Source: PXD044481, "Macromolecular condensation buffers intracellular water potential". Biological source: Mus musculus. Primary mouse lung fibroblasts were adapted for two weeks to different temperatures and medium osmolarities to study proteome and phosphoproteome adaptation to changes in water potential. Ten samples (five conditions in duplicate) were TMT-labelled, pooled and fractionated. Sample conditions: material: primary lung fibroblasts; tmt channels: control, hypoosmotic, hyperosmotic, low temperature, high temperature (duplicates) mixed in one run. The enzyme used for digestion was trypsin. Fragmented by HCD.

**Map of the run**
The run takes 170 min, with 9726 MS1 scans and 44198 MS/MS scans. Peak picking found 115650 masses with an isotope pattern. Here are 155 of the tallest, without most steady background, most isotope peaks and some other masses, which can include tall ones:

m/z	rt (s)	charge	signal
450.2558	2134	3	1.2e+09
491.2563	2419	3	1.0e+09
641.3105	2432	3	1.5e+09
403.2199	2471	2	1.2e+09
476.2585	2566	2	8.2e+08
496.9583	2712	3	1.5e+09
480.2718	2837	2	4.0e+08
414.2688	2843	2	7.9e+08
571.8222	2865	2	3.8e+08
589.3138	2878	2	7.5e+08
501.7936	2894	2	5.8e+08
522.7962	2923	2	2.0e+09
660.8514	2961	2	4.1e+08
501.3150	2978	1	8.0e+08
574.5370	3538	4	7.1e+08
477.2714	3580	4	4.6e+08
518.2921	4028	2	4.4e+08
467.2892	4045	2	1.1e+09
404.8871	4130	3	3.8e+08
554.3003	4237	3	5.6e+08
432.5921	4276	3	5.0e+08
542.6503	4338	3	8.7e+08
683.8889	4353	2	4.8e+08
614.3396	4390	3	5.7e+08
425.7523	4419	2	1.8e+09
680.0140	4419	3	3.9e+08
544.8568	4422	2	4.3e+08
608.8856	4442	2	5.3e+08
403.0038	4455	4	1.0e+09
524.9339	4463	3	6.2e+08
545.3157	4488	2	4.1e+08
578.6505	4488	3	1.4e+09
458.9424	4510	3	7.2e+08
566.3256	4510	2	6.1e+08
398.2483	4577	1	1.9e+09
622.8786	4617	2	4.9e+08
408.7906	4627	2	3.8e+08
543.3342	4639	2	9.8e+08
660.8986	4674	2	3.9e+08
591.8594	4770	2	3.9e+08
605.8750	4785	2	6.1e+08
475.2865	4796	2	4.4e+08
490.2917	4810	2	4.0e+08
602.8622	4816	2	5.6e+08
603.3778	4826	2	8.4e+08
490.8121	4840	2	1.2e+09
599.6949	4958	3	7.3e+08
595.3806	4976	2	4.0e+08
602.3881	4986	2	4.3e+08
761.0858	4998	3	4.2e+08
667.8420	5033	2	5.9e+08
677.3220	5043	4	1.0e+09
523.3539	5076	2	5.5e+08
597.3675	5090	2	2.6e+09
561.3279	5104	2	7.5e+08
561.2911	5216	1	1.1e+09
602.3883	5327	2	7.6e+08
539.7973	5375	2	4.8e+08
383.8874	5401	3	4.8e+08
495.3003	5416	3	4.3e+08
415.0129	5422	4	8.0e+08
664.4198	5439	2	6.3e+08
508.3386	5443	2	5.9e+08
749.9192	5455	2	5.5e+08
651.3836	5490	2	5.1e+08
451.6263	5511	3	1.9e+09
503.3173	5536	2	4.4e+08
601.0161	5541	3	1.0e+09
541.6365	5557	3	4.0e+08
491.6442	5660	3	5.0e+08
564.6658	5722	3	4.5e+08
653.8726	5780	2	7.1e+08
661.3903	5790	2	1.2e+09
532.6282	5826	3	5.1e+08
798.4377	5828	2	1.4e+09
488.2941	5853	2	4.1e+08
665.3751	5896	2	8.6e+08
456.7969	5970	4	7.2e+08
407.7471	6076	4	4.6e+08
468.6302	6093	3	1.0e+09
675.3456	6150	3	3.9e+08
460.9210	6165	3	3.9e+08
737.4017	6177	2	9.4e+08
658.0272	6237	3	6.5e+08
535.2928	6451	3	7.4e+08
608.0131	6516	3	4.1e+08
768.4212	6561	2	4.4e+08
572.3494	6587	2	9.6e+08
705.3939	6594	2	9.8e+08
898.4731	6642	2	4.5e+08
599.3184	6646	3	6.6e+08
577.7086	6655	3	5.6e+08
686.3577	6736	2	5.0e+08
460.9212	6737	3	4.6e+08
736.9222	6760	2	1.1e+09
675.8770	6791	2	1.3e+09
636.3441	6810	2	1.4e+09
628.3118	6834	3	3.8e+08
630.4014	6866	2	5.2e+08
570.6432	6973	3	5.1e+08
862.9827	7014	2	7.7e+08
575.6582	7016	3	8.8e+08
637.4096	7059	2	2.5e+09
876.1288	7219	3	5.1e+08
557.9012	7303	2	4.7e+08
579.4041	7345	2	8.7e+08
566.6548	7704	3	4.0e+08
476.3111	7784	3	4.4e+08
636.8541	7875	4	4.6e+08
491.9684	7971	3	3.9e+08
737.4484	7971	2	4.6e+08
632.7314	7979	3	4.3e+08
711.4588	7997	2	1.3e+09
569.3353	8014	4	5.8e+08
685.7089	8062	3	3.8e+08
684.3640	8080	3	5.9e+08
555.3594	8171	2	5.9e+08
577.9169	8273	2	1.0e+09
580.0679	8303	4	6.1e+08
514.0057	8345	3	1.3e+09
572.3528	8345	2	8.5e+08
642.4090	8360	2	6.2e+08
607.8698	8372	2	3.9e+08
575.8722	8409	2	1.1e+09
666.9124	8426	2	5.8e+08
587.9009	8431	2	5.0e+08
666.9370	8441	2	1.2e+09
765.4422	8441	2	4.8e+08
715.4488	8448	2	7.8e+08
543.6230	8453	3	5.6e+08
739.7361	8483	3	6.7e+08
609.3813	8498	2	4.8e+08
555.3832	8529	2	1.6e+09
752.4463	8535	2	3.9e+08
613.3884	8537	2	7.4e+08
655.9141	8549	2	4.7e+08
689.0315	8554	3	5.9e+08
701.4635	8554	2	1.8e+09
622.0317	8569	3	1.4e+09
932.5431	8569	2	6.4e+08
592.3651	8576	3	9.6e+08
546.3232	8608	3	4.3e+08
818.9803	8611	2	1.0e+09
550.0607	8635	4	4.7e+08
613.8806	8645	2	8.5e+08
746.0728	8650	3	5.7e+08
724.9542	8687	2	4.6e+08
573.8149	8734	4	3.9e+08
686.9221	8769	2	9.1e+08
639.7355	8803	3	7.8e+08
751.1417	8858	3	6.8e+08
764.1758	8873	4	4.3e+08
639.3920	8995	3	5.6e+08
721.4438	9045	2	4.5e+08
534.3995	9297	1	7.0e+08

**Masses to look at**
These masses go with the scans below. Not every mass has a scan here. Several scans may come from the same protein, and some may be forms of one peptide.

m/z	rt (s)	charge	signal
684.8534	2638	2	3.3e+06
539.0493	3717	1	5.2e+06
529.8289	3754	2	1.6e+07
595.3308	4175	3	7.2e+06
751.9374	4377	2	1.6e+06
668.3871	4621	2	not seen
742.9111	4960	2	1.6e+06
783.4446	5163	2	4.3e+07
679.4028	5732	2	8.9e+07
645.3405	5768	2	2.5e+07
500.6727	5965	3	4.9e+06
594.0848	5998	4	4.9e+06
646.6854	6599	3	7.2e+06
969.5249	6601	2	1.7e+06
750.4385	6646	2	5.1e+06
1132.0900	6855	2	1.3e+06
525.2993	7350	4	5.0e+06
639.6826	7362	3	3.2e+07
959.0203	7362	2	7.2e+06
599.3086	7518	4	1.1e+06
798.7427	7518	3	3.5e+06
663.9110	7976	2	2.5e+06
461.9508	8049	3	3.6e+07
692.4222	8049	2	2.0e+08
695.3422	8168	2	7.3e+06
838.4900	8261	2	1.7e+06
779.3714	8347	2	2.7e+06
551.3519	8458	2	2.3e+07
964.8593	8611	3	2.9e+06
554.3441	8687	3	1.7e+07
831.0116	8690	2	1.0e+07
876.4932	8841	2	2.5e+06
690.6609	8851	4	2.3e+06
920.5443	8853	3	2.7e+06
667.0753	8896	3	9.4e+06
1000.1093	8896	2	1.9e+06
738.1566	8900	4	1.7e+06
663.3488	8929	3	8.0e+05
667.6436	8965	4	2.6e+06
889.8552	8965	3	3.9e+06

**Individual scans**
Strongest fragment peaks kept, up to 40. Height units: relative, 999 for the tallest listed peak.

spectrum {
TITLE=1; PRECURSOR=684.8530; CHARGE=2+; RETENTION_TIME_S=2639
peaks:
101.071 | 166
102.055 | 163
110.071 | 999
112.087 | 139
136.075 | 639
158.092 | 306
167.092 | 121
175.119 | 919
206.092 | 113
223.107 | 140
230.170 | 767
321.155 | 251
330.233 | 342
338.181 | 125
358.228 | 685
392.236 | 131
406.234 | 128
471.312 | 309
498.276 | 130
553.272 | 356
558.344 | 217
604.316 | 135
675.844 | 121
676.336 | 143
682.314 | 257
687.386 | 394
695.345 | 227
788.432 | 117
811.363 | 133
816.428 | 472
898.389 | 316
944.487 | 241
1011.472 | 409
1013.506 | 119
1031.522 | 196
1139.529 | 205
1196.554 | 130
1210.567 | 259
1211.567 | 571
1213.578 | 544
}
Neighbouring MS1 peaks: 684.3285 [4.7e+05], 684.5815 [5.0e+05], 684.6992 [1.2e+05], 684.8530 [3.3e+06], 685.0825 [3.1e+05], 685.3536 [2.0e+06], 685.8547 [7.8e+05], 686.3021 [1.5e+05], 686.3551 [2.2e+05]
First choice: [+229.1629]-QLSEEQSYR (confidence 0.99)
Labelled peaks:
175.119	y1
338.181	y2
553.272	y4
682.314	y5
811.363	y6
898.389	y7
1011.472	y8
358.228	b1
471.312	b2
558.344	b3
687.386	b4
816.428	b5
944.487	b6
1031.522	b7
158.092	y1-NH3
321.155	y2-NH3
1013.506	b7-H2O
330.233	a1
788.432	a5
675.844	p-H2O 2+
676.336	p-NH3 2+
101.071	Q immonium
102.055	E immonium
112.087	R-NH3 immonium
136.075	Y immonium
230.170	intact tag

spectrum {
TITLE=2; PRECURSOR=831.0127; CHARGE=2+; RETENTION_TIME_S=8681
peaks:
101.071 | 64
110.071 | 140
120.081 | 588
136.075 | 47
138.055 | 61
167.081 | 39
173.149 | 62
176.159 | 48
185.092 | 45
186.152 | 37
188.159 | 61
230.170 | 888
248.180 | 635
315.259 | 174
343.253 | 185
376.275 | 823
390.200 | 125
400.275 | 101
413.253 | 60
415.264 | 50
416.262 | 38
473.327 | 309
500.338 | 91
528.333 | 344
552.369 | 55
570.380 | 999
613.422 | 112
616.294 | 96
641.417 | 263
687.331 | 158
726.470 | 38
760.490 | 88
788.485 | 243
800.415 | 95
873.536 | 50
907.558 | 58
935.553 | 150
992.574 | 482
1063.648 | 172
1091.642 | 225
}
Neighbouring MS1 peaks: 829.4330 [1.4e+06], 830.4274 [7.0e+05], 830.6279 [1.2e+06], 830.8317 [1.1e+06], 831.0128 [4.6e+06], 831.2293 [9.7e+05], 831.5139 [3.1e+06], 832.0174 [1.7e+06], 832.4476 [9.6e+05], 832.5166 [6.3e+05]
First choice: [+229.1629]-IGQLFFGVPPK[+229.1629] (confidence 0.99)
Labelled peaks:
376.275	y1
473.327	y2
570.380	y3
726.470	y5
873.536	y6
343.253	b1
400.275	b2
528.333	b3
641.417	b4
788.485	b5
935.553	b6
992.574	b7
1091.642	b8
552.369	y3-H2O
315.259	a1
500.338	a3
613.422	a4
760.490	a5
907.558	a6
1063.648	a8
101.071	Q immonium
120.081	F immonium
230.170	intact tag

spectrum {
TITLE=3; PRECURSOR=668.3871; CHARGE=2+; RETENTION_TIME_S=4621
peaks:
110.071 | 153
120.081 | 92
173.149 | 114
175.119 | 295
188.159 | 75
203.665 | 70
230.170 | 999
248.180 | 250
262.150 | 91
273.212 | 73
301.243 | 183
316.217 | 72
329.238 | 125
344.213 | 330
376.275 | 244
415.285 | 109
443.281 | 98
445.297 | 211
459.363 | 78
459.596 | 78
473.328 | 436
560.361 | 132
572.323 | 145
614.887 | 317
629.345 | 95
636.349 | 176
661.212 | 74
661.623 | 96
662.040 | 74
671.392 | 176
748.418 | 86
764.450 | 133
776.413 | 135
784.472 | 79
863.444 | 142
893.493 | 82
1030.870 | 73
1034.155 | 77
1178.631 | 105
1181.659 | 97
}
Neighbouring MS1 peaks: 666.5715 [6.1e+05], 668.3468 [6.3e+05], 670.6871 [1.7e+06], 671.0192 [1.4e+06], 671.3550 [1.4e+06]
First choice: [+229.1629]-NVEGFSPK[+229.1629] (confidence 0.99)
Labelled peaks:
376.275	y1
473.328	y2
560.361	y3
764.450	y5
893.493	y6
344.213	b1
443.281	b2
572.323	b3
629.345	b4
776.413	b5
863.444	b6
316.217	a1
415.285	a2
748.418	a5
120.081	F immonium
230.170	intact tag

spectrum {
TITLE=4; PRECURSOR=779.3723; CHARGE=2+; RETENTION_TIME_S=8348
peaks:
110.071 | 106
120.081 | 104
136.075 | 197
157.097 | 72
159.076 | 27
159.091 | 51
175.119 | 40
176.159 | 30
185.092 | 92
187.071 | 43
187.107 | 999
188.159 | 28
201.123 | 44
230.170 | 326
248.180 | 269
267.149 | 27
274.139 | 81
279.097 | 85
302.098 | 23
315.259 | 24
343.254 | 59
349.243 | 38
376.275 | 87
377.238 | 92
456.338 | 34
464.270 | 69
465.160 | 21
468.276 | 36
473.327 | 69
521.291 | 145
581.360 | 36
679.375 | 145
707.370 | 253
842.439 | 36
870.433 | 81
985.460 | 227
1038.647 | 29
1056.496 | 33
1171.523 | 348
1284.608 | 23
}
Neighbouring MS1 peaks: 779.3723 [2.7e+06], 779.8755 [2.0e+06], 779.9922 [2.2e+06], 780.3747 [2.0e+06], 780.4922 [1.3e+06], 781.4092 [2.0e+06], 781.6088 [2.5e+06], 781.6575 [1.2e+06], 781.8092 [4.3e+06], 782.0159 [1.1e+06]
First choice: [+229.1629]-FSGWYDADLSPA (confidence 0.99)
Labelled peaks:
187.107	y2
274.139	y3
377.238	b1
464.270	b2
521.291	b3
707.370	b4
870.433	b5
985.460	b6
1056.496	b7
1171.523	b8
1284.608	b9
349.243	a1
679.375	a4
842.439	a5
157.097	internal-SP-CO
159.076	internal-DA-CO
185.092	internal-SP
187.071	internal-DA
201.123	internal-LS
279.097	internal-YD
302.098	internal-DAD
465.160	internal-YDAD
120.081	F immonium
136.075	Y immonium
159.091	W immonium
230.170	intact tag

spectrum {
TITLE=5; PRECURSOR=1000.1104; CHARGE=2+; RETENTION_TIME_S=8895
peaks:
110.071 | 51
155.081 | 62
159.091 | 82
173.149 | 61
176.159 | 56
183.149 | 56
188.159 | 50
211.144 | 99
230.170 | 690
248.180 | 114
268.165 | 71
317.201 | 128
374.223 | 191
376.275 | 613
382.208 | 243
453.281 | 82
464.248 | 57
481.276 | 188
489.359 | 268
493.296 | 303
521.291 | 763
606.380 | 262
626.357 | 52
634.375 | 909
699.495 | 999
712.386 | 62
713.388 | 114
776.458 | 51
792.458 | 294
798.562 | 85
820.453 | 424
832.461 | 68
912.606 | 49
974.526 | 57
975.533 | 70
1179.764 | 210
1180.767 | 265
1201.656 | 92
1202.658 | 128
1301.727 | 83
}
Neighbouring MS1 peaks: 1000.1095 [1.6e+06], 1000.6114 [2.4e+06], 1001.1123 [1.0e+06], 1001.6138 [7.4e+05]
First choice: [+229.1629]-SGFLWPGLNVPLIK[+229.1629] (confidence 0.99)
Labelled peaks:
376.275	y1
489.359	y2
699.495	y4
798.562	y5
912.606	y6
1179.764	y9
317.201	b1
374.223	b2
521.291	b3
634.375	b4
820.453	b5
974.526	b7
1201.656	b9
493.296	a3
606.380	a4
792.458	a5
155.081	internal-PG
183.149	internal-PL-CO
211.144	internal-PL
268.165	internal-PGL
382.208	internal-PGLN
481.276	internal-PGLNV
159.091	W immonium
230.170	intact tag
975.533	b7 isotope
1180.767	y9 isotope
1202.658	b9 isotope

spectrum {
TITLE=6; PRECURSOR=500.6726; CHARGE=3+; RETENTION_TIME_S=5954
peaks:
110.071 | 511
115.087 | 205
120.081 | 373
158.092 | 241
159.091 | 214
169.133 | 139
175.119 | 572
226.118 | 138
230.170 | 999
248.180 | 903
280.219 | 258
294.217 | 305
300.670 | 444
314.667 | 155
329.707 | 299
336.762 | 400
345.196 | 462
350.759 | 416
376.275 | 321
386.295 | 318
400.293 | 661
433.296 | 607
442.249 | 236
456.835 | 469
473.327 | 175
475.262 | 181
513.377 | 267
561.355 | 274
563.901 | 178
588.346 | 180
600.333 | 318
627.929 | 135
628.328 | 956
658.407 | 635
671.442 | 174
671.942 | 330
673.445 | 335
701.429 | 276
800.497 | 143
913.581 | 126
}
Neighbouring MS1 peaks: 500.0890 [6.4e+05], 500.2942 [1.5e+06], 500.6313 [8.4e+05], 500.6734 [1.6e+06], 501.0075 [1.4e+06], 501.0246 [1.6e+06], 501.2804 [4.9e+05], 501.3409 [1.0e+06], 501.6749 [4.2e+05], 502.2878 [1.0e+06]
First choice: [+229.1629]-K[+229.1629]VLLDPK[+229.1629] (confidence 0.85)
Labelled peaks:
376.275	y1
473.327	y2
294.217	b1 2+
400.293	b3 2+
456.835	b4 2+
230.170	intact tag

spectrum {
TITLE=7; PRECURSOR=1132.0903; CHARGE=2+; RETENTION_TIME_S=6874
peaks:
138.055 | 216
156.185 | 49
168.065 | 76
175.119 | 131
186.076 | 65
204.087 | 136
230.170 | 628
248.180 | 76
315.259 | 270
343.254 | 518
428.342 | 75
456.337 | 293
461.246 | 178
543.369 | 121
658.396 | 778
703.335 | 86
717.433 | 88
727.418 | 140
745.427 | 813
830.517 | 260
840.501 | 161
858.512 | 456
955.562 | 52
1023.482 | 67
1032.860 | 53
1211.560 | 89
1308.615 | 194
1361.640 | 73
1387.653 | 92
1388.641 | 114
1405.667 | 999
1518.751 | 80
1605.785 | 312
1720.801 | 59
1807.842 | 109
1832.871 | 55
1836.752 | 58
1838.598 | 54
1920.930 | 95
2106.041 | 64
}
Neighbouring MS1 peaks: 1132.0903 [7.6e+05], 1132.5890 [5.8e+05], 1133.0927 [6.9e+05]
First choice: [+229.1629]-LLSDSLPPSTGTFQEAQSR (confidence 0.99)
Labelled peaks:
175.119	y1
461.246	y4
1023.482	y9
1211.560	y11
1308.615	y12
1405.667	y13
703.335	y13 2+
1518.751	y14
1605.785	y15
1720.801	y16
1807.842	y17
1920.930	y18
343.254	b1
456.337	b2
543.369	b3
658.396	b4
745.427	b5
858.512	b6
955.562	b7
1387.653	y13-H2O
1388.641	y13-NH3
727.418	b5-H2O
840.501	b6-H2O
315.259	a1
428.342	a2
717.433	a5
830.517	a6
230.170	intact tag

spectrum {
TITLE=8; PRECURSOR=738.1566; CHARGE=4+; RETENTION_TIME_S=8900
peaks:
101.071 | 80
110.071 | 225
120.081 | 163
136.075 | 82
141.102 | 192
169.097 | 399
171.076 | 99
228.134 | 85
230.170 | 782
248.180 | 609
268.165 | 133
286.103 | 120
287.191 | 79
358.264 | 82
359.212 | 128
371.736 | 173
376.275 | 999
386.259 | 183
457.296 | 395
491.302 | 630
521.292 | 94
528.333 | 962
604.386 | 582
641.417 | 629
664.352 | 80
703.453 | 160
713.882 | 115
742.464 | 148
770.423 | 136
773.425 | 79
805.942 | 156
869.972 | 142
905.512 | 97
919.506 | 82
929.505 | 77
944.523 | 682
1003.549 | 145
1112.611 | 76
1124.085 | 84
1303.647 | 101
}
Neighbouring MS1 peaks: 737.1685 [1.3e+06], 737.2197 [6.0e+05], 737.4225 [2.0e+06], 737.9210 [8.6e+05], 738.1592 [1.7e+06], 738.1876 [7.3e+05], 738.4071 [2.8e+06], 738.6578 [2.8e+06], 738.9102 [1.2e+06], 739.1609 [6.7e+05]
First choice: [+229.1629]-GVAALTSDPAVQAIVLDTASDVLDK[+229.1629] with a sodium ion in place of a proton (+21.982 Da) (unlocalised) (confidence 0.90)
Labelled peaks:
376.275	y1
491.302	y2
604.386	y3
703.453	y4
905.512	y6
664.352	y10 2+
713.882	y11 2+
770.423	y12 2+
805.942	y13 2+
869.972	y14 2+
919.506	y15 2+
1003.549	y17 2+
287.191	b1
386.259	b2
457.296	b3
528.333	b4
641.417	b5
742.464	b6
944.523	b8
1112.611	b10
358.264	a2
141.102	internal-PA-CO
169.097	internal-PA
228.134	internal-VQ
268.165	internal-PAV
101.071	Q immonium
230.170	intact tag

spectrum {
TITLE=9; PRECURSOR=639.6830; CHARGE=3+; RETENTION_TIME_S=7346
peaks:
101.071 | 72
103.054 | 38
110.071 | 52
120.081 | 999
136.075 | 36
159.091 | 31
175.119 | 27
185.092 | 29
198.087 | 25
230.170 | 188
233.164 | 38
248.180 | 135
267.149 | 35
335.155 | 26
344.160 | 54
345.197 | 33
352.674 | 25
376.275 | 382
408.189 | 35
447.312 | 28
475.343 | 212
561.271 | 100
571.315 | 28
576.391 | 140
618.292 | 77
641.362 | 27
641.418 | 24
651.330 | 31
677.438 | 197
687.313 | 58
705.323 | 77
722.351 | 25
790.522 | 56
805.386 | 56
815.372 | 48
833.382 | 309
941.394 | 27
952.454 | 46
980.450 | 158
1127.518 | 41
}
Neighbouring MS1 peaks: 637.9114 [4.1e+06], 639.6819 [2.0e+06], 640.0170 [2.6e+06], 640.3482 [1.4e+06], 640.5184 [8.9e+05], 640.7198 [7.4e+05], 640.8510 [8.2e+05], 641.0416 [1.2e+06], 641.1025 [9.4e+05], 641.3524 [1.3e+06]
First choice: [+229.1629]-DTN[+0.9840]GSQFFITTVK[+229.1629] (confidence 0.98)
Labelled peaks:
376.275	y1
475.343	y2
576.391	y3
677.438	y4
790.522	y5
345.197	b1
561.271	b3
618.292	b4
705.323	b5
833.382	b6
980.450	b7
1127.518	b8
687.313	b5-H2O
815.372	b6-H2O
805.386	a6
952.454	a7
101.071	Q immonium
120.081	F immonium
230.170	intact tag

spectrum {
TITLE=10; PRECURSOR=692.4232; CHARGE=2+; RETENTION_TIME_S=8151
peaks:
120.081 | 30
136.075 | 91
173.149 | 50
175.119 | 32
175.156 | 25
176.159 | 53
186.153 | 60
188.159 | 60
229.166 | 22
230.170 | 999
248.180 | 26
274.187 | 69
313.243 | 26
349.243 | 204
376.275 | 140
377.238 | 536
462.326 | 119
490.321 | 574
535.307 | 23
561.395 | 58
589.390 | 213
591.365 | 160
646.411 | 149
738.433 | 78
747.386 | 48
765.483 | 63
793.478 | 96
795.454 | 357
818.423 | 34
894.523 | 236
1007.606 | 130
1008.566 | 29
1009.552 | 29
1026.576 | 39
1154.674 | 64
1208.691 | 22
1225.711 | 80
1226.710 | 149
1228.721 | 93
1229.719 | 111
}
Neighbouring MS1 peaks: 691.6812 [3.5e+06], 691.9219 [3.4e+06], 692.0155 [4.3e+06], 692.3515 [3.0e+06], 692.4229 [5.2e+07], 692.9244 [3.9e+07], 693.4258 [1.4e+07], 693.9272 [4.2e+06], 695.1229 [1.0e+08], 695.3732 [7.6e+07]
First choice: [+229.1629]-FLVGFTNK[+229.1629] (confidence 0.99)
Labelled peaks:
376.275	y1
591.365	y3
738.433	y4
795.454	y5
1007.606	y7
377.238	b1
490.321	b2
589.390	b3
646.411	b4
793.478	b5
894.523	b6
1008.566	b7
349.243	a1
462.326	a2
561.395	a3
765.483	a5
120.081	F immonium
230.170	intact tag

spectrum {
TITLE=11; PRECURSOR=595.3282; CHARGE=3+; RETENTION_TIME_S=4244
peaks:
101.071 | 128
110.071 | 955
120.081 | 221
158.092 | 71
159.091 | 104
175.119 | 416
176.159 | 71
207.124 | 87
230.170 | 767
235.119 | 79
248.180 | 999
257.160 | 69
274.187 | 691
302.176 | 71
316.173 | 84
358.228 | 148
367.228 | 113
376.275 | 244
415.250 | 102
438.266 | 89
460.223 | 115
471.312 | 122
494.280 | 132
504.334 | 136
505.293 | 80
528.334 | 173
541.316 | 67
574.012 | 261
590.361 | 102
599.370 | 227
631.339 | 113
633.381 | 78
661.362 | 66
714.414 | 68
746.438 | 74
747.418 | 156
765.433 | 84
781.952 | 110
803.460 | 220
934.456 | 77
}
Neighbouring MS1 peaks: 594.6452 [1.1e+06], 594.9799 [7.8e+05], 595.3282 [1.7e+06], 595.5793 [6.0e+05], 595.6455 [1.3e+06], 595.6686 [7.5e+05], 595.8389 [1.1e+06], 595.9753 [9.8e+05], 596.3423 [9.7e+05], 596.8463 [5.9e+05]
First choice: [+229.1629]-QIQFGPHNEQK[+229.1629] (confidence 0.90)
Labelled peaks:
376.275	y1
504.334	y2
633.381	y3
747.418	y4
358.228	b1
471.312	b2
599.370	b3
746.438	b4
803.460	b5
101.071	Q immonium
110.071	H immonium
120.081	F immonium
230.170	intact tag

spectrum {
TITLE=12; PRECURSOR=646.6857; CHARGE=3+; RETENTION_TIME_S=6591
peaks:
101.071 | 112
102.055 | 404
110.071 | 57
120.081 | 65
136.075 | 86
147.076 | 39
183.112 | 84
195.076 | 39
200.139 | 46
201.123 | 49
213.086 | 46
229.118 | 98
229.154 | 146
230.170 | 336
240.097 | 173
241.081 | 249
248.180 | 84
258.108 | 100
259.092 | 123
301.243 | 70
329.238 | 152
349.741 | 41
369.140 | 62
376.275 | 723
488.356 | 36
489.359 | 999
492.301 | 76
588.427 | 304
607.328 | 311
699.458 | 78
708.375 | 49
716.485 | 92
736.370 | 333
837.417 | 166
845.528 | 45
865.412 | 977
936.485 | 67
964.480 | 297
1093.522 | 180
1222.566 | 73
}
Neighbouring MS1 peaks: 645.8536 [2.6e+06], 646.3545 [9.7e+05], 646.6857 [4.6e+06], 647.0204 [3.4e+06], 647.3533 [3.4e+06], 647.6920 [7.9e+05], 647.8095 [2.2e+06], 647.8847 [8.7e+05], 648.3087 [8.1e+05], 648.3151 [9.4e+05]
First choice: [+229.1629]-VYDEEVEEQVLK[+229.1629] (confidence 0.99)
Labelled peaks:
376.275	y1
489.359	y2
588.427	y3
716.485	y4
845.528	y5
329.238	b1
492.301	b2
607.328	b3
736.370	b4
865.412	b5
964.480	b6
1093.522	b7
1222.566	b8
699.458	y4-NH3
301.243	a1
708.375	a4
837.417	a5
936.485	a6
201.123	internal-EV-CO
229.118	internal-EV
240.097	internal-EQ-H2O
241.081	internal-EE-H2O
258.108	internal-EQ
259.092	internal-EE
101.071	Q immonium
102.055	E immonium
136.075	Y immonium
230.170	intact tag

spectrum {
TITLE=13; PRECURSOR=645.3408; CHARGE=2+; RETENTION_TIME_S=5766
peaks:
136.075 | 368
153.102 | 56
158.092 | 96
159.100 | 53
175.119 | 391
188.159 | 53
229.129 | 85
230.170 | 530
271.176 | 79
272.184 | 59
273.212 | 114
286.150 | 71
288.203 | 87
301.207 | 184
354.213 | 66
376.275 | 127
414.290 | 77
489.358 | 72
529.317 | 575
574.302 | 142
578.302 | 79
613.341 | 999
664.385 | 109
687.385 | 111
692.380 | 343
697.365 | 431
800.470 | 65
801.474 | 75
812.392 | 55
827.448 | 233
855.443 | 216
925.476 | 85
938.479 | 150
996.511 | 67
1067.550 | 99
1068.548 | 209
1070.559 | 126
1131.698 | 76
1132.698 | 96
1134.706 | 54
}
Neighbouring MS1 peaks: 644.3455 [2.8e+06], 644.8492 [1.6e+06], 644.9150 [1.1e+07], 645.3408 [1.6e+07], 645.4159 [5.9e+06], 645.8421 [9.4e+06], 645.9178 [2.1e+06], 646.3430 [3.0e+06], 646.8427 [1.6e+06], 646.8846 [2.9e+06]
First choice: [+229.1629]-ALDYYM[+15.9949]LR (confidence 0.99)
Labelled peaks:
175.119	y1
288.203	y2
301.207	b1
414.290	b2
529.317	b3
692.380	b4
855.443	b5
158.092	y1-NH3
271.176	y2-NH3
697.365	y5-CH4SO
812.392	y6-CH4SO
925.476	y7-CH4SO
938.479	b6-CH4SO
273.212	a1
664.385	a4
827.448	a5
613.341	p-CH4SO 2+
136.075	Y immonium
230.170	intact tag

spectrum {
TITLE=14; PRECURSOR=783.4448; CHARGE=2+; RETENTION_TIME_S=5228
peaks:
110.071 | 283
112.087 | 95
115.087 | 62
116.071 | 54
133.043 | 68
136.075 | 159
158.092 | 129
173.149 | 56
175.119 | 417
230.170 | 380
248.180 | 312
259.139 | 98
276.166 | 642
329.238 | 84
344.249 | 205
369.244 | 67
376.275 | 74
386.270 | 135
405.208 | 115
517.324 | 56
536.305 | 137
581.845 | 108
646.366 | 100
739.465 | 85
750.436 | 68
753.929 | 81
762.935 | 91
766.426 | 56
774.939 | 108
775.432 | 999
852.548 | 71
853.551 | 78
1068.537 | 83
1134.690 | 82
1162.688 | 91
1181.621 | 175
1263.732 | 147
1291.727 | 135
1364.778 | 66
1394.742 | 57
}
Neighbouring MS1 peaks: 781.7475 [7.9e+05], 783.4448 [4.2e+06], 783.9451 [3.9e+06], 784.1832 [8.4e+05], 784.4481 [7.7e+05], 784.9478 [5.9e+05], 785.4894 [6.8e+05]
First choice: [+229.1629]-RISGLIYEETR (confidence 0.90)
Labelled peaks:
175.119	y1
276.166	y2
405.208	y3
386.270	b1
158.092	y1-NH3
259.139	y2-NH3
739.465	b5-NH3
852.548	b6-NH3
774.939	p-NH3 2+
112.087	R-NH3 immonium
136.075	Y immonium
230.170	intact tag
853.551	b6-NH3 isotope

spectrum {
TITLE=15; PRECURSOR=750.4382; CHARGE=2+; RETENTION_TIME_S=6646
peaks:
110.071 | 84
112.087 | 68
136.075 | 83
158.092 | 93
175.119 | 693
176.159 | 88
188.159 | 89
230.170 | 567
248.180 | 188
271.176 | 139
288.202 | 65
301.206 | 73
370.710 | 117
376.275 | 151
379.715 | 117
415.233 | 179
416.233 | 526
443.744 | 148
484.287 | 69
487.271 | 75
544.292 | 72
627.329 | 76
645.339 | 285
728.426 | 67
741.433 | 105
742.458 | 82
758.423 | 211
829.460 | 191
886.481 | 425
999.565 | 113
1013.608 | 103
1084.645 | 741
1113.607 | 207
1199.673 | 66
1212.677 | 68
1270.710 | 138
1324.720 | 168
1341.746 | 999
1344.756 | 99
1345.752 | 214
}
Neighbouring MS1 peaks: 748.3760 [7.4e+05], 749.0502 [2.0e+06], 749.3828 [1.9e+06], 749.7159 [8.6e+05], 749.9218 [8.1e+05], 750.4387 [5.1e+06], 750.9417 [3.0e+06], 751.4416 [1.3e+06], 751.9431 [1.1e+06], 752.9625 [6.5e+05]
First choice: [+229.1629]-QTLC[+57.0215]PGARVLR (confidence 0.70)
Labelled peaks:
175.119	y1
288.202	y2
829.460	b5
886.481	b6
1113.607	b8
1212.677	b9
158.092	y1-NH3
271.176	y2-NH3
741.433	p-H2O 2+
112.087	R-NH3 immonium
230.170	intact tag

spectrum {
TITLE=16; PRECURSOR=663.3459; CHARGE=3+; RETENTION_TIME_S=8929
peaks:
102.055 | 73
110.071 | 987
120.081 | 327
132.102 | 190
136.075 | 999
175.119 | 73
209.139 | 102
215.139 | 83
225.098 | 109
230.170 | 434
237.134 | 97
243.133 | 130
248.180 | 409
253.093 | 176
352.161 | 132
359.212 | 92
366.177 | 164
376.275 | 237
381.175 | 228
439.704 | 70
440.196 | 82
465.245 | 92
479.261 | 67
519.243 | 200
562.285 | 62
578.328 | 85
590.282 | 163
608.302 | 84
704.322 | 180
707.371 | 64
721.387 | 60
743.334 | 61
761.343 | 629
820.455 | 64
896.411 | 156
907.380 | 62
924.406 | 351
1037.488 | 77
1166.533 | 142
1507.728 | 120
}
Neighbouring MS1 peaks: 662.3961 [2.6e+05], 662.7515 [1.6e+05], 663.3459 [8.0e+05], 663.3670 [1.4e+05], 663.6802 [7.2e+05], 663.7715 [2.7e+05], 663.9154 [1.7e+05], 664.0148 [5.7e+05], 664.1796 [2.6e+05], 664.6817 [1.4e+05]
First choice: [+229.1629]-EC[+57.0215]ANGYLELLDHVLL (confidence 0.99)
Labelled peaks:
132.102	y1
359.212	b1
519.243	b2
590.282	b3
704.322	b4
761.343	b5
924.406	b6
1037.488	b7
1166.533	b8
1507.728	b11
578.328	y5-H2O
743.334	b5-H2O
907.380	b6-NH3
562.285	a3
896.411	a6
209.139	internal-HV-CO
215.139	internal-LE-CO
225.098	internal-DH-CO
237.134	internal-HV
243.133	internal-LE
253.093	internal-DH
352.161	internal-DHV
366.177	internal-LDH
465.245	internal-LDHV
479.261	internal-LLDH
102.055	E immonium
110.071	H immonium
136.075	Y immonium
230.170	intact tag

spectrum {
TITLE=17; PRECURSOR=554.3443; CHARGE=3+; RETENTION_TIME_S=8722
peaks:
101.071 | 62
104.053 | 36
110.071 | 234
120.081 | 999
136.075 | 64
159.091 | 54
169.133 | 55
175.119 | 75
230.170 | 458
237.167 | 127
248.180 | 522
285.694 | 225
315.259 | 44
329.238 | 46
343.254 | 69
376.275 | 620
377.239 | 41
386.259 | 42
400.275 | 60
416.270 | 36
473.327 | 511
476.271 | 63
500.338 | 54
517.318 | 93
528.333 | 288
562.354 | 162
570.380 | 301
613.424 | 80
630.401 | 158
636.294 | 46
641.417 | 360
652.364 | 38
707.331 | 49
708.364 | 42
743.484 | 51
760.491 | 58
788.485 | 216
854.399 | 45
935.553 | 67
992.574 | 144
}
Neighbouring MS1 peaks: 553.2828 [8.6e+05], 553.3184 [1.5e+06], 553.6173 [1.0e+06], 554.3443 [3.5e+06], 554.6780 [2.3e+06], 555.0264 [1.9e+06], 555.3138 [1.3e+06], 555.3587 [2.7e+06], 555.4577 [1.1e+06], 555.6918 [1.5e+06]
Same neutral mass as scan 2, at another charge. The peaks in common include that scan's b3, b4, b5, b6, b7, y1, y2 and y3.
First choice: [+229.1629]-IGQLFFGVPPK[+229.1629] (confidence 0.99)
Labelled peaks:
376.275	y1
473.327	y2
237.167	y2 2+
570.380	y3
285.694	y3 2+
343.254	b1
400.275	b2
528.333	b3
641.417	b4
788.485	b5
935.553	b6
992.574	b7
315.259	a1
500.338	a3
613.424	a4
760.491	a5
101.071	Q immonium
120.081	F immonium
230.170	intact tag

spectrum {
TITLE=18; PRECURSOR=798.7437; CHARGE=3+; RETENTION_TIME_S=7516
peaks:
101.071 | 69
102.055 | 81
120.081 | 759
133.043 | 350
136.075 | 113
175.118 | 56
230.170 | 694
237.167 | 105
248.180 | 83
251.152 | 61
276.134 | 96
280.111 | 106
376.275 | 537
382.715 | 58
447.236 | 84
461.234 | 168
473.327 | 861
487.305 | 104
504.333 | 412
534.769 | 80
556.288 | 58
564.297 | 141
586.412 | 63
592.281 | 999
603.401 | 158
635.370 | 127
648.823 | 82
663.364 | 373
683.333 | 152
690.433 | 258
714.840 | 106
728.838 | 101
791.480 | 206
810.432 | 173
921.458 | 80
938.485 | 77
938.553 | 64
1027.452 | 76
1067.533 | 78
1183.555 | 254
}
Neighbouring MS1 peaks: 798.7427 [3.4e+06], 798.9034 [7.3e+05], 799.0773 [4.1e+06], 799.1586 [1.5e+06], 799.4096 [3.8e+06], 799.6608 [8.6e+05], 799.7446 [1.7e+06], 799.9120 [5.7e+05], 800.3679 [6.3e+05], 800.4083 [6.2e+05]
First choice: [+229.1629]-RDAGYEFDIC[+57.0215]FTSVQK[+229.1629] (confidence 0.99)
Labelled peaks:
376.275	y1
504.333	y2
603.401	y3
690.433	y4
791.480	y5
938.553	y6
251.152	b2 2+
921.458	b6
461.234	b6 2+
534.769	b7 2+
1183.555	b8
592.281	b8 2+
648.823	b9 2+
728.838	b10 2+
487.305	y2-NH3
101.071	Q immonium
102.055	E immonium
120.081	F immonium
133.043	C(cam) immonium
136.075	Y immonium
230.170	intact tag

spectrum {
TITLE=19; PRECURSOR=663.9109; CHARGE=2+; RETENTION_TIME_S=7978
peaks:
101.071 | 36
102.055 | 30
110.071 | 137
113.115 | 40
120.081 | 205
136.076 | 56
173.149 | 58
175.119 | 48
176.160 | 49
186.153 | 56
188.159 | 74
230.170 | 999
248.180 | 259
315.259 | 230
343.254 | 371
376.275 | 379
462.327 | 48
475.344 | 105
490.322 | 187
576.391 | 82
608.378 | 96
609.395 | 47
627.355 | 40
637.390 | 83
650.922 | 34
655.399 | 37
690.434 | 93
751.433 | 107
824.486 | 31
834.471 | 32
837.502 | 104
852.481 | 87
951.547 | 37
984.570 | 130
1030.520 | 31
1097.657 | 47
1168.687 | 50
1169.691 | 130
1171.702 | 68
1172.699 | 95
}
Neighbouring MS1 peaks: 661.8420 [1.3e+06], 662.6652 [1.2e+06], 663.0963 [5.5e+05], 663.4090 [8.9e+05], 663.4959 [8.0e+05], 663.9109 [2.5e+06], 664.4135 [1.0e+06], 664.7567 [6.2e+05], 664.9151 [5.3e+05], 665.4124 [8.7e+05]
First choice: [+229.1629]-LFFNTVK[+229.1629] (confidence 0.99)
Labelled peaks:
376.275	y1
475.344	y2
576.391	y3
690.434	y4
837.502	y5
984.570	y6
343.254	b1
490.322	b2
637.390	b3
751.433	b4
852.481	b5
951.547	b6
834.471	b5-H2O
315.259	a1
462.327	a2
609.395	a3
824.486	a5
655.399	p-NH3 2+
120.081	F immonium
230.170	intact tag

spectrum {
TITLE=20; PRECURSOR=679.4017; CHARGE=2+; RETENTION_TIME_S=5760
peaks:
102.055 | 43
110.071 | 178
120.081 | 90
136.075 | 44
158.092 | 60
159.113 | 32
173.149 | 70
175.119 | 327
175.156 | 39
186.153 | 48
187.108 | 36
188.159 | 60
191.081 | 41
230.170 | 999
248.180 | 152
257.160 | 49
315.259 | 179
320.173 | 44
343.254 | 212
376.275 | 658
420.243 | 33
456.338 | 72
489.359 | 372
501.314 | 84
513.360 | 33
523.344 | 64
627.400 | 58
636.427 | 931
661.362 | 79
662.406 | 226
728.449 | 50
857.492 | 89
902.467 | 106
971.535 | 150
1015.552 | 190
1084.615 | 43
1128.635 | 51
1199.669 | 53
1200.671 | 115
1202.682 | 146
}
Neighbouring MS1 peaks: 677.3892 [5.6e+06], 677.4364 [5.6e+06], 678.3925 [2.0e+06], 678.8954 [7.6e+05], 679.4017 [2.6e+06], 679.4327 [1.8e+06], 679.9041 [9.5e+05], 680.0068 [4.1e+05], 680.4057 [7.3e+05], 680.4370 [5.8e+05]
First choice: [+229.1629]-IIGNTENLVR (confidence 0.99)
Labelled peaks:
175.119	y1
501.314	y4
902.467	y8
1015.552	y9
343.254	b1
456.338	b2
513.360	b3
627.400	b4
728.449	b5
857.492	b6
971.535	b7
1084.615	b8
158.092	y1-NH3
257.160	y2-NH3
315.259	a1
102.055	E immonium
230.170	intact tag

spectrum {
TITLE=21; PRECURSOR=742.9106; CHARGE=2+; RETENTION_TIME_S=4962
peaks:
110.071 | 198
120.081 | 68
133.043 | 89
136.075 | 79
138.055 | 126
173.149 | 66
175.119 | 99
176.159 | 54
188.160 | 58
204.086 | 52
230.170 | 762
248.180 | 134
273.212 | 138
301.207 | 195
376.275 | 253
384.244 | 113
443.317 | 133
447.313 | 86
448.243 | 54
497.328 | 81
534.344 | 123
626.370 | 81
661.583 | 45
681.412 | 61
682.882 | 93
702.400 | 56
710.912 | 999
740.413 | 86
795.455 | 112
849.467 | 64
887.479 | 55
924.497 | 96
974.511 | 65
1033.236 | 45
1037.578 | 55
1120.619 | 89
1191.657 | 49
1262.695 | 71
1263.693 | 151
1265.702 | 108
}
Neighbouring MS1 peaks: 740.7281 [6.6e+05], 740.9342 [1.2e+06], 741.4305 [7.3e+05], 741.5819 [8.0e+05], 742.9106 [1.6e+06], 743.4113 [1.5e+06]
First choice: [+229.1629]-AM[+15.9949]IENFSAK[+229.1629] (confidence 0.99)
Labelled peaks:
376.275	y1
447.313	y2
534.344	y3
681.412	y4
795.455	y5
924.497	y6
1037.578	y7
301.207	b1
448.243	b2
1120.619	y8-CH4SO
384.244	b2-CH4SO
497.328	b3-CH4SO
626.370	b4-CH4SO
740.413	b5-CH4SO
887.479	b6-CH4SO
974.511	b7-CH4SO
273.212	a1
710.912	p-CH4SO 2+
120.081	F immonium
230.170	intact tag

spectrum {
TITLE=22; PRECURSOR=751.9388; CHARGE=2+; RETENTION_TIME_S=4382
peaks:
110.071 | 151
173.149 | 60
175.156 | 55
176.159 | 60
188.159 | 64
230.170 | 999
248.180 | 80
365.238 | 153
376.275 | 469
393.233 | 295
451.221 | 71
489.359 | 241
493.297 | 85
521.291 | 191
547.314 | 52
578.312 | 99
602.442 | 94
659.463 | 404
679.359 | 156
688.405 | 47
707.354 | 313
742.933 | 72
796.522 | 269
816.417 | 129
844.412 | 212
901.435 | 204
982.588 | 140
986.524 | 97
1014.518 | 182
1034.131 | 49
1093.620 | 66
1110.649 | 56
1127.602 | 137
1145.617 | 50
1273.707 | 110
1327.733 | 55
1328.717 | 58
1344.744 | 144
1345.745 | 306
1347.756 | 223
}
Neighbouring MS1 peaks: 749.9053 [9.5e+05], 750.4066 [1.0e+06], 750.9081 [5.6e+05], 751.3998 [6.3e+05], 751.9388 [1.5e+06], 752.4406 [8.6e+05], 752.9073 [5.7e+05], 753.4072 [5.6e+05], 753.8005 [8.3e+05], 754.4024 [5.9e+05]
First choice: [+229.1629]-YQGEHGLLK[+229.1629] (confidence 0.99)
Labelled peaks:
376.275	y1
489.359	y2
602.442	y3
659.463	y4
796.522	y5
982.588	y7
1110.649	y8
393.233	b1
521.291	b2
578.312	b3
707.354	b4
844.412	b5
901.435	b6
451.221	b6 2+
1014.518	b7
1127.602	b8
1093.620	y8-NH3
547.314	y8-NH3 2+
365.238	a1
493.297	a2
679.359	a4
816.417	a5
986.524	a7
742.933	p-H2O 2+
110.071	H immonium
230.170	intact tag

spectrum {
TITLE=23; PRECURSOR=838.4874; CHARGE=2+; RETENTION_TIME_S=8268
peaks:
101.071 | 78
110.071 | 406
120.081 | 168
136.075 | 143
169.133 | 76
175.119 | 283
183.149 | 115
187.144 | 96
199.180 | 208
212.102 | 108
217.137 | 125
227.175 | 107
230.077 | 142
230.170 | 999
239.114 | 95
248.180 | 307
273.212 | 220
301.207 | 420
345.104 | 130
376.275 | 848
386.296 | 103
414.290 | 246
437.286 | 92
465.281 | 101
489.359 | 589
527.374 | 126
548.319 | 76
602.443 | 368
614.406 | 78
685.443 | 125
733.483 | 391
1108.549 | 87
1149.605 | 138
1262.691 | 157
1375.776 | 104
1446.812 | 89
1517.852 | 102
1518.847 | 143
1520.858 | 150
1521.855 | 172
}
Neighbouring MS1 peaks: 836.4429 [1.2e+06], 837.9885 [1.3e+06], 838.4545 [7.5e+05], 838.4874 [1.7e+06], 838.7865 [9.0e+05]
First choice: [+229.1629]-AILSALQ[+0.9840]SNPIYR (confidence 0.60); else [+229.1629]-AILSALQSN[+0.9840]PIYR (confidence 0.20); else [+229.1629]-AILSALQSNPIYR at M+1 (confidence 0.05)
A deamidated peptide is hard to tell from a heavier isotope of the unmodified one.
Labelled peaks (first sequence):
175.119	y1
548.319	y4
301.207	b1
414.290	b2
527.374	b3
614.406	b4
685.443	b5
273.212	a1
386.296	a2
136.075	Y immonium
230.170	intact tag

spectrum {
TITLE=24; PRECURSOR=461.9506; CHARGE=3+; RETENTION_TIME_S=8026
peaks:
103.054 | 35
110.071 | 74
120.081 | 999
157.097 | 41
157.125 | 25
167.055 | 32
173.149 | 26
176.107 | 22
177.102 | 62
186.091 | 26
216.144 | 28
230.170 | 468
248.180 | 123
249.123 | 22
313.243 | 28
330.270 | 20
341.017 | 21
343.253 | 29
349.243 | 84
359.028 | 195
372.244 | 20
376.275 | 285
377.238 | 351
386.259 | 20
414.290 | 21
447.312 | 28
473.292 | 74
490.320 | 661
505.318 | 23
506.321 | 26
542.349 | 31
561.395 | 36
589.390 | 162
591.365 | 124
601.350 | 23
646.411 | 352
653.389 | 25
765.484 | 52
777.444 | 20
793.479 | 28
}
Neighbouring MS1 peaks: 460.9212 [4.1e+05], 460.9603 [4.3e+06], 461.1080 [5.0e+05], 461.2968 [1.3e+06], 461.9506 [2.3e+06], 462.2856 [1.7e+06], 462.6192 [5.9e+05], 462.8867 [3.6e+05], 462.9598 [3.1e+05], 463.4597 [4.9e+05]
Same neutral mass as scan 10, at another charge, but 2 min earlier. Recurring here: scan 10's b1, b2, b3, b4, b5, y1 and y3.
First choice: [+229.1629]-FLVGFTNK[+229.1629] (confidence 0.99)
Labelled peaks:
376.275	y1
591.365	y3
377.238	b1
490.320	b2
589.390	b3
646.411	b4
793.479	b5
473.292	y2-NH3
777.444	y5-H2O
349.243	a1
561.395	a3
765.484	a5
157.097	internal-VG
249.123	internal-FT
120.081	F immonium
230.170	intact tag

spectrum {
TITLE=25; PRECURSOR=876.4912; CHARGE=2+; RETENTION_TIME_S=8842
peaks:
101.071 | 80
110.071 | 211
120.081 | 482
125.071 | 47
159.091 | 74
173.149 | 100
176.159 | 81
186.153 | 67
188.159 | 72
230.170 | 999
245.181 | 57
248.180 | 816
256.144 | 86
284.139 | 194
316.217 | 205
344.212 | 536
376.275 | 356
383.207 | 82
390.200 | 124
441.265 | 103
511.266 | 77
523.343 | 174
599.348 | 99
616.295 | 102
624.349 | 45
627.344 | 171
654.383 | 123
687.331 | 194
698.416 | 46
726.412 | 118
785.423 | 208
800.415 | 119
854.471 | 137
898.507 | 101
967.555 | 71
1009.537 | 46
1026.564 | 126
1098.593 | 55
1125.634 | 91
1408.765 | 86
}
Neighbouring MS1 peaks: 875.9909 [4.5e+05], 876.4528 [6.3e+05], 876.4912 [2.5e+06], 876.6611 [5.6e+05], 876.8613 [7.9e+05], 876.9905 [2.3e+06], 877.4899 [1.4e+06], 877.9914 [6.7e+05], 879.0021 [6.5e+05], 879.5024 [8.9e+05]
First choice: [+229.1629]-NPWVQIMMFK[+229.1629] (confidence 0.99)
Labelled peaks:
376.275	y1
523.343	y2
654.383	y3
785.423	y4
898.507	y5
1026.564	y6
1125.634	y7
1408.765	y9
344.212	b1
441.265	b2
627.344	b3
726.412	b4
854.471	b5
967.555	b6
1098.593	b7
1009.537	y6-NH3
316.217	a1
599.348	a3
698.416	a4
256.144	internal-PW-CO
284.139	internal-PW
383.207	internal-PWV
511.266	internal-PWVQ
624.349	internal-PWVQI
101.071	Q immonium
120.081	F immonium
159.091	W immonium
230.170	intact tag

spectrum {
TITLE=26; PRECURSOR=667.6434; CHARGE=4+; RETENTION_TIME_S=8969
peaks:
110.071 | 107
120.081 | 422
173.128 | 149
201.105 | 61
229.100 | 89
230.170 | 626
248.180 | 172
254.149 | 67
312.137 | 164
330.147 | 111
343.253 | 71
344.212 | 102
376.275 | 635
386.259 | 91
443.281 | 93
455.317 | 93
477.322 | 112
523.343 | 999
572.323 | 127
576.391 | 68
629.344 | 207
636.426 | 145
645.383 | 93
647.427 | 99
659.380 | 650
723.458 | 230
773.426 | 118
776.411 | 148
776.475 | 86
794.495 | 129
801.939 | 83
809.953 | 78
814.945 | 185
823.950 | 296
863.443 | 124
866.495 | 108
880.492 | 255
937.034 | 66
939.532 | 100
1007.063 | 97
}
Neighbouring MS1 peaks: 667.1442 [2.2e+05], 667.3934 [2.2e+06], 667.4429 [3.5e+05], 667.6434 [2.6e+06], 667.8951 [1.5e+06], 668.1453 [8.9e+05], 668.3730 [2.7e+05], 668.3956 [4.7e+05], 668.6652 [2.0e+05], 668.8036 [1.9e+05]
First choice: [+229.1629]-NVEGFSPK[+229.1629]PMTLLASLFK[+229.1629] at M+1 (confidence 0.99)
Labelled peaks:
376.275	y1
523.343	y2
636.426	y3
723.458	y4
794.495	y5
344.212	b1
443.281	b2
572.323	b3
629.344	b4
776.411	b5
863.443	b6
659.380	b8 2+
773.426	b10 2+
823.950	b11 2+
880.492	b12 2+
937.034	b13 2+
814.945	b11-H2O 2+
1007.063	b15-H2O 2+
201.105	internal-PM-CO
229.100	internal-PM
312.137	internal-PMT-H2O
330.147	internal-PMT
455.317	internal-PK[+229.1629]
120.081	F immonium
230.170	intact tag

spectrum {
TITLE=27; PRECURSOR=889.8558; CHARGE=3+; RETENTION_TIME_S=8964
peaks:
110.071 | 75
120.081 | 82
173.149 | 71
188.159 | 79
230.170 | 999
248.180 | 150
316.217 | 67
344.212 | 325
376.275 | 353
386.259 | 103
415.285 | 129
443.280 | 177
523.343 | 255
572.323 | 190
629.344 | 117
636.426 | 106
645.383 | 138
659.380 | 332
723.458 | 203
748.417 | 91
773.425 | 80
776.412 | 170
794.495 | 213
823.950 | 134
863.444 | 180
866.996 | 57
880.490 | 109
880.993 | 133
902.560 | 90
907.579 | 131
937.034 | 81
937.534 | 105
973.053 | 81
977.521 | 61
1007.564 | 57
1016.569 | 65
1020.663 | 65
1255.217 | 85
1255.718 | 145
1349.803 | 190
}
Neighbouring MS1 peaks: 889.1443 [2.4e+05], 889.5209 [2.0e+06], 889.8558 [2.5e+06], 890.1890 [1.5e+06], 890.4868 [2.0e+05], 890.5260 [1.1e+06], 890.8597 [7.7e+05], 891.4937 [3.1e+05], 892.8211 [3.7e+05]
First choice: [+229.1629]-NVEGFSPK[+229.1629]PMTLLASLFK[+229.1629] at M+1 (confidence 0.99)
Labelled peaks:
376.275	y1
523.343	y2
636.426	y3
723.458	y4
794.495	y5
907.579	y6
1020.663	y7
1349.803	y10
902.560	y12 2+
344.212	b1
443.280	b2
572.323	b3
629.344	b4
776.412	b5
863.444	b6
659.380	b8 2+
773.425	b10 2+
823.950	b11 2+
880.490	b12 2+
937.034	b13 2+
1007.564	b15-NH3 2+
316.217	a1
415.285	a2
748.417	a5
120.081	F immonium
230.170	intact tag
880.993	b12 2+ isotope
937.534	b13 2+ isotope

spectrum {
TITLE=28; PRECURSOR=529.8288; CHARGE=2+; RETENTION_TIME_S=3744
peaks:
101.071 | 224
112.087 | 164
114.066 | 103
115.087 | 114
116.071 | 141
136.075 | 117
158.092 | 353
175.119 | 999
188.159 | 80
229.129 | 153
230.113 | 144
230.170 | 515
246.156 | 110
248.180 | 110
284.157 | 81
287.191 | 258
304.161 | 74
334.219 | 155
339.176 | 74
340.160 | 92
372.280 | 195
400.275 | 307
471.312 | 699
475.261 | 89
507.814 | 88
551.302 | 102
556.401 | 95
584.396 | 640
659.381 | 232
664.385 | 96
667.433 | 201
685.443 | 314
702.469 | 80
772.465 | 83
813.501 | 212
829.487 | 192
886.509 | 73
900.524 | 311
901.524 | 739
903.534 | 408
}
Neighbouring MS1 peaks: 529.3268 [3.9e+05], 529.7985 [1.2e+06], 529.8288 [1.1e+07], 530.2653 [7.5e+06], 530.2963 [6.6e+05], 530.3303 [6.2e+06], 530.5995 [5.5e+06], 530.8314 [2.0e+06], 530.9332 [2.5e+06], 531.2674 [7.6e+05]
First choice: [+229.1629]-GIALTQAR (confidence 0.99)
Labelled peaks:
175.119	y1
246.156	y2
475.261	y4
659.381	y6
772.465	y7
287.191	b1
400.275	b2
471.312	b3
584.396	b4
685.443	b5
813.501	b6
158.092	y1-NH3
229.129	y2-NH3
667.433	b5-H2O
372.280	a2
556.401	a4
230.113	internal-TQ
101.071	Q immonium
112.087	R-NH3 immonium
230.170	intact tag

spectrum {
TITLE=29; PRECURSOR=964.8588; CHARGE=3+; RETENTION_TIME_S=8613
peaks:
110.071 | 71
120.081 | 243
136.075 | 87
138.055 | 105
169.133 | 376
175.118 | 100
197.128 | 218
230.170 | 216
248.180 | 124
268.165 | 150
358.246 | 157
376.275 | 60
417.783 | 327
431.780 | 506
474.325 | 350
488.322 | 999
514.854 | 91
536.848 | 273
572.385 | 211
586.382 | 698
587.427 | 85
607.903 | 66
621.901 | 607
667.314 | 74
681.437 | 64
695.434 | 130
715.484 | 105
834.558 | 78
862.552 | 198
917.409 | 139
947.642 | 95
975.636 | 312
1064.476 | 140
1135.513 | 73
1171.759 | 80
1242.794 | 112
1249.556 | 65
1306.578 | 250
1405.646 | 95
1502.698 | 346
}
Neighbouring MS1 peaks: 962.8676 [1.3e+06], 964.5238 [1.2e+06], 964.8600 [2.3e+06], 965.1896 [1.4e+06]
First choice: [+229.1629]-K[+229.1629]QFLPVAFPVGNAFSYYQSNR at M+1 (confidence 0.99)
Labelled peaks:
175.118	y1
667.314	y5
917.409	y7
1064.476	y8
1135.513	y9
1249.556	y10
1306.578	y11
1405.646	y12
1502.698	y13
587.427	b1
715.484	b2
358.246	b2 2+
862.552	b3
431.780	b3 2+
975.636	b4
488.322	b4 2+
536.848	b5 2+
1171.759	b6
586.382	b6 2+
1242.794	b7
621.901	b7 2+
695.434	b8 2+
834.558	a3
947.642	a4
169.133	internal-PV-CO
197.128	internal-PV
268.165	internal-PVA
120.081	F immonium
136.075	Y immonium
230.170	intact tag

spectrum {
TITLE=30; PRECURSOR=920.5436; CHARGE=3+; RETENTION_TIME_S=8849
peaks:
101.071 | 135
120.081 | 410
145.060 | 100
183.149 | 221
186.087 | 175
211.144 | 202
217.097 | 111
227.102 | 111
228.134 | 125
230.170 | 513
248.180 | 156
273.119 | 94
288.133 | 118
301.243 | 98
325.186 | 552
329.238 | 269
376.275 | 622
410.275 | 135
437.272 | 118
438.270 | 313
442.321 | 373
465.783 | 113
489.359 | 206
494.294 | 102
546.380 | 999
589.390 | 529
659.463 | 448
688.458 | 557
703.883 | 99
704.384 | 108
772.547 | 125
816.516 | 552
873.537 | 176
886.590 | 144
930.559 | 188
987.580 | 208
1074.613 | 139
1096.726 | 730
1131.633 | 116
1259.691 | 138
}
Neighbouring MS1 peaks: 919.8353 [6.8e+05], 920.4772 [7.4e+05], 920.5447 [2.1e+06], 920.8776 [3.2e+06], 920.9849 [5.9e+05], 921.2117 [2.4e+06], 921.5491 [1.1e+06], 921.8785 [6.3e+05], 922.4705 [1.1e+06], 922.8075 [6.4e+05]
First choice: [+229.1629]-VIFVQGGGSGQFSAVPLNLIGLK[+229.1629] (confidence 0.99)
Labelled peaks:
376.275	y1
489.359	y2
546.380	y3
659.463	y4
772.547	y5
886.590	y6
1096.726	y8
329.238	b1
442.321	b2
589.390	b3
688.458	b4
816.516	b5
873.537	b6
930.559	b7
987.580	b8
1074.613	b9
1131.633	b10
1259.691	b11
301.243	a1
145.060	internal-GS
183.149	internal-PL-CO
186.087	internal-QG
211.144	internal-PL
228.134	internal-VQ
273.119	internal-SGQ
325.186	internal-PLN
438.270	internal-PLNL
101.071	Q immonium
120.081	F immonium
230.170	intact tag

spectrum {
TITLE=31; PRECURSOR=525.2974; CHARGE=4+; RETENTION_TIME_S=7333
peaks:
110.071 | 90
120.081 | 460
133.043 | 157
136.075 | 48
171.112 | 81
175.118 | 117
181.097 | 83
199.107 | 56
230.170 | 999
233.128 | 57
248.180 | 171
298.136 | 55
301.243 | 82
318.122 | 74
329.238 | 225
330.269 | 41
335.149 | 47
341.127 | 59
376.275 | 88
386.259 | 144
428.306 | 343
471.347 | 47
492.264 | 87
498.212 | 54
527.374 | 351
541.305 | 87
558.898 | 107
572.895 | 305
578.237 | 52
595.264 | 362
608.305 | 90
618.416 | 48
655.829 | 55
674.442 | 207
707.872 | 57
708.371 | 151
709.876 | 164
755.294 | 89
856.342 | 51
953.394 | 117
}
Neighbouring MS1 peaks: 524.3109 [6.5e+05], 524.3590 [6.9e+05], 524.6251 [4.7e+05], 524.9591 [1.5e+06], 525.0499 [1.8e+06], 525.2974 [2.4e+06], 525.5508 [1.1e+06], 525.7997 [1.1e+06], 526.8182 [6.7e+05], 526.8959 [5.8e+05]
First choice: [+229.1629]-VVVFIK[+229.1629]PTC[+57.0215]PYC[+57.0215]R at M+1 (confidence 0.99)
Labelled peaks:
175.118	y1
335.149	y2
498.212	y3
595.264	y4
298.136	y4 2+
755.294	y5
856.342	y6
953.394	y7
655.829	y8 2+
329.238	b1
428.306	b2
527.374	b3
674.442	b4
572.895	b6 2+
318.122	y2-NH3
578.237	y4-NH3
301.243	a1
171.112	internal-PT-CO
181.097	internal-PT-H2O
199.107	internal-PT
471.347	internal-IK[+229.1629]
618.416	internal-FIK[+229.1629]
120.081	F immonium
133.043	C(cam) immonium
136.075	Y immonium
230.170	intact tag

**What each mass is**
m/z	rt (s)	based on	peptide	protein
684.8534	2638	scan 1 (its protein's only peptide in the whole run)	[+229.1629]-QLSEEQSYR	Rgl3 (rests on one peptide)
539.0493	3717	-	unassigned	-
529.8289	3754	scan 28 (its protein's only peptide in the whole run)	[+229.1629]-GIALTQAR	Sptlc1 (rests on one peptide)
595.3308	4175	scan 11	[+229.1629]-QIQFGPHNEQK[+229.1629]	Tln1
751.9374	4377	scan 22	[+229.1629]-YQGEHGLLK[+229.1629]	Trnt1
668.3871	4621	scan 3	[+229.1629]-NVEGFSPK[+229.1629]	Trnt1
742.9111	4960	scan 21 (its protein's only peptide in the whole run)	[+229.1629]-AM[+15.9949]IENFSAK[+229.1629]	Naa12 (rests on one peptide)
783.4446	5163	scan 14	[+229.1629]-RISGLIYEETR	H4c1
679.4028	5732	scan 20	[+229.1629]-IIGNTENLVR	Psat1
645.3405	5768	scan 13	[+229.1629]-ALDYYM[+15.9949]LR	Tln1
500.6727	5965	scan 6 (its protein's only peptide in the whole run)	[+229.1629]-K[+229.1629]VLLDPK[+229.1629]	Cep192 (rests on one peptide)
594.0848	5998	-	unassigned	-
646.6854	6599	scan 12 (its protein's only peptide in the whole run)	[+229.1629]-VYDEEVEEQVLK[+229.1629]	Washc2 (rests on one peptide)
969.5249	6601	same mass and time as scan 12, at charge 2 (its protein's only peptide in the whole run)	[+229.1629]-VYDEEVEEQVLK[+229.1629]	Washc2 (rests on one peptide)
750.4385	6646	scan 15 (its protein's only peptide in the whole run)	[+229.1629]-QTLC[+57.0215]PGARVLR (uncertain)	Mrps35, if the peptide is right (rests on one peptide)
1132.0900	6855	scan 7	[+229.1629]-LLSDSLPPSTGTFQEAQSR	Tln1
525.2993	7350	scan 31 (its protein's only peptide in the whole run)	[+229.1629]-VVVFIK[+229.1629]PTC[+57.0215]PYC[+57.0215]R at M+1	Glrx (rests on one peptide)
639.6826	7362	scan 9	[+229.1629]-DTN[+0.9840]GSQFFITTVK[+229.1629]	Ppib
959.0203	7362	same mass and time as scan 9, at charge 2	[+229.1629]-DTN[+0.9840]GSQFFITTVK[+229.1629]	Ppib
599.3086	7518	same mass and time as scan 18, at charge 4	[+229.1629]-RDAGYEFDIC[+57.0215]FTSVQK[+229.1629]	Pgam1
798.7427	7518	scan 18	[+229.1629]-RDAGYEFDIC[+57.0215]FTSVQK[+229.1629]	Pgam1
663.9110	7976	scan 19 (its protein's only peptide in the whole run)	[+229.1629]-LFFNTVK[+229.1629]	Shprh (rests on one peptide)
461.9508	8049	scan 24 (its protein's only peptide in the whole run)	[+229.1629]-FLVGFTNK[+229.1629]	Ssr1 (rests on one peptide)
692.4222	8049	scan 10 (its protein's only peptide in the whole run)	[+229.1629]-FLVGFTNK[+229.1629]	Ssr1 (rests on one peptide)
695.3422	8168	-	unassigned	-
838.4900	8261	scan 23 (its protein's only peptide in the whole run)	[+229.1629]-AILSALQ[+0.9840]SNPIYR (uncertain)	Rgl3 (rests on one peptide)
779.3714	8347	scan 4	[+229.1629]-FSGWYDADLSPA	Pgam1
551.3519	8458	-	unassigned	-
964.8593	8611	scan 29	[+229.1629]-K[+229.1629]QFLPVAFPVGNAFSYYQSNR at M+1	Atp13a1
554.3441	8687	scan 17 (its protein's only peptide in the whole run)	[+229.1629]-IGQLFFGVPPK[+229.1629]	Get4 (rests on one peptide)
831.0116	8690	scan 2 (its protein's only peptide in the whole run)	[+229.1629]-IGQLFFGVPPK[+229.1629]	Get4 (rests on one peptide)
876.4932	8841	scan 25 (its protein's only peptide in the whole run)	[+229.1629]-NPWVQIMMFK[+229.1629]	Mrps25 (rests on one peptide)
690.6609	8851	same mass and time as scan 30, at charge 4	[+229.1629]-VIFVQGGGSGQFSAVPLNLIGLK[+229.1629]	Psat1
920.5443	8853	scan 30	[+229.1629]-VIFVQGGGSGQFSAVPLNLIGLK[+229.1629]	Psat1
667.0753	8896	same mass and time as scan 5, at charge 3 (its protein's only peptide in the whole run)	[+229.1629]-SGFLWPGLNVPLIK[+229.1629]	Mrps5 (rests on one peptide)
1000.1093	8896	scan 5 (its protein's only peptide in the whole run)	[+229.1629]-SGFLWPGLNVPLIK[+229.1629]	Mrps5 (rests on one peptide)
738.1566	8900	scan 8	[+229.1629]-GVAALTSDPAVQAIVLDTASDVLDK[+229.1629] + a sodium ion in place of a proton (+21.982 Da) (site open)	Tln1
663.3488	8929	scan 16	[+229.1629]-EC[+57.0215]ANGYLELLDHVLL	Tln1
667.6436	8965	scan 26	[+229.1629]-NVEGFSPK[+229.1629]PMTLLASLFK[+229.1629] at M+1	Trnt1
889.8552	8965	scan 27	[+229.1629]-NVEGFSPK[+229.1629]PMTLLASLFK[+229.1629] at M+1	Trnt1

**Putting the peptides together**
- Scans 1 and 23: 2 peptides of Ral guanine nucleotide dissociation stimulator-like 3 (Rgl3, Q3UYI5). These scans cover residues 346-358 and 487-495 of its 709 residues.
- Scans 3, 22, 26 and 27: 3 peptides of CCA tRNA nucleotidyltransferase 1, mitochondrial (Trnt1, Q8K1J6). These scans cover residues 284-301 and 368-376 of its 434 residues.
- Scans 4 and 18: 2 peptides of Phosphoglycerate mutase 1 (Pgam1, Q9DBJ1). These scans cover residues 22-33 and 46-61 of its 254 residues.
- Scans 7, 8, 11, 13 and 16: 5 peptides of Talin-1 (Tln1, P26039). These scans cover residues 67-74, 244-254, 1137-1161, 1223-1241 and 2242-2256 of its 2541 residues.
- Scans 20 and 30: 2 peptides of Phosphoserine aminotransferase (Psat1, Q99K85). These scans cover residues 52-61 and 72-94 of its 370 residues.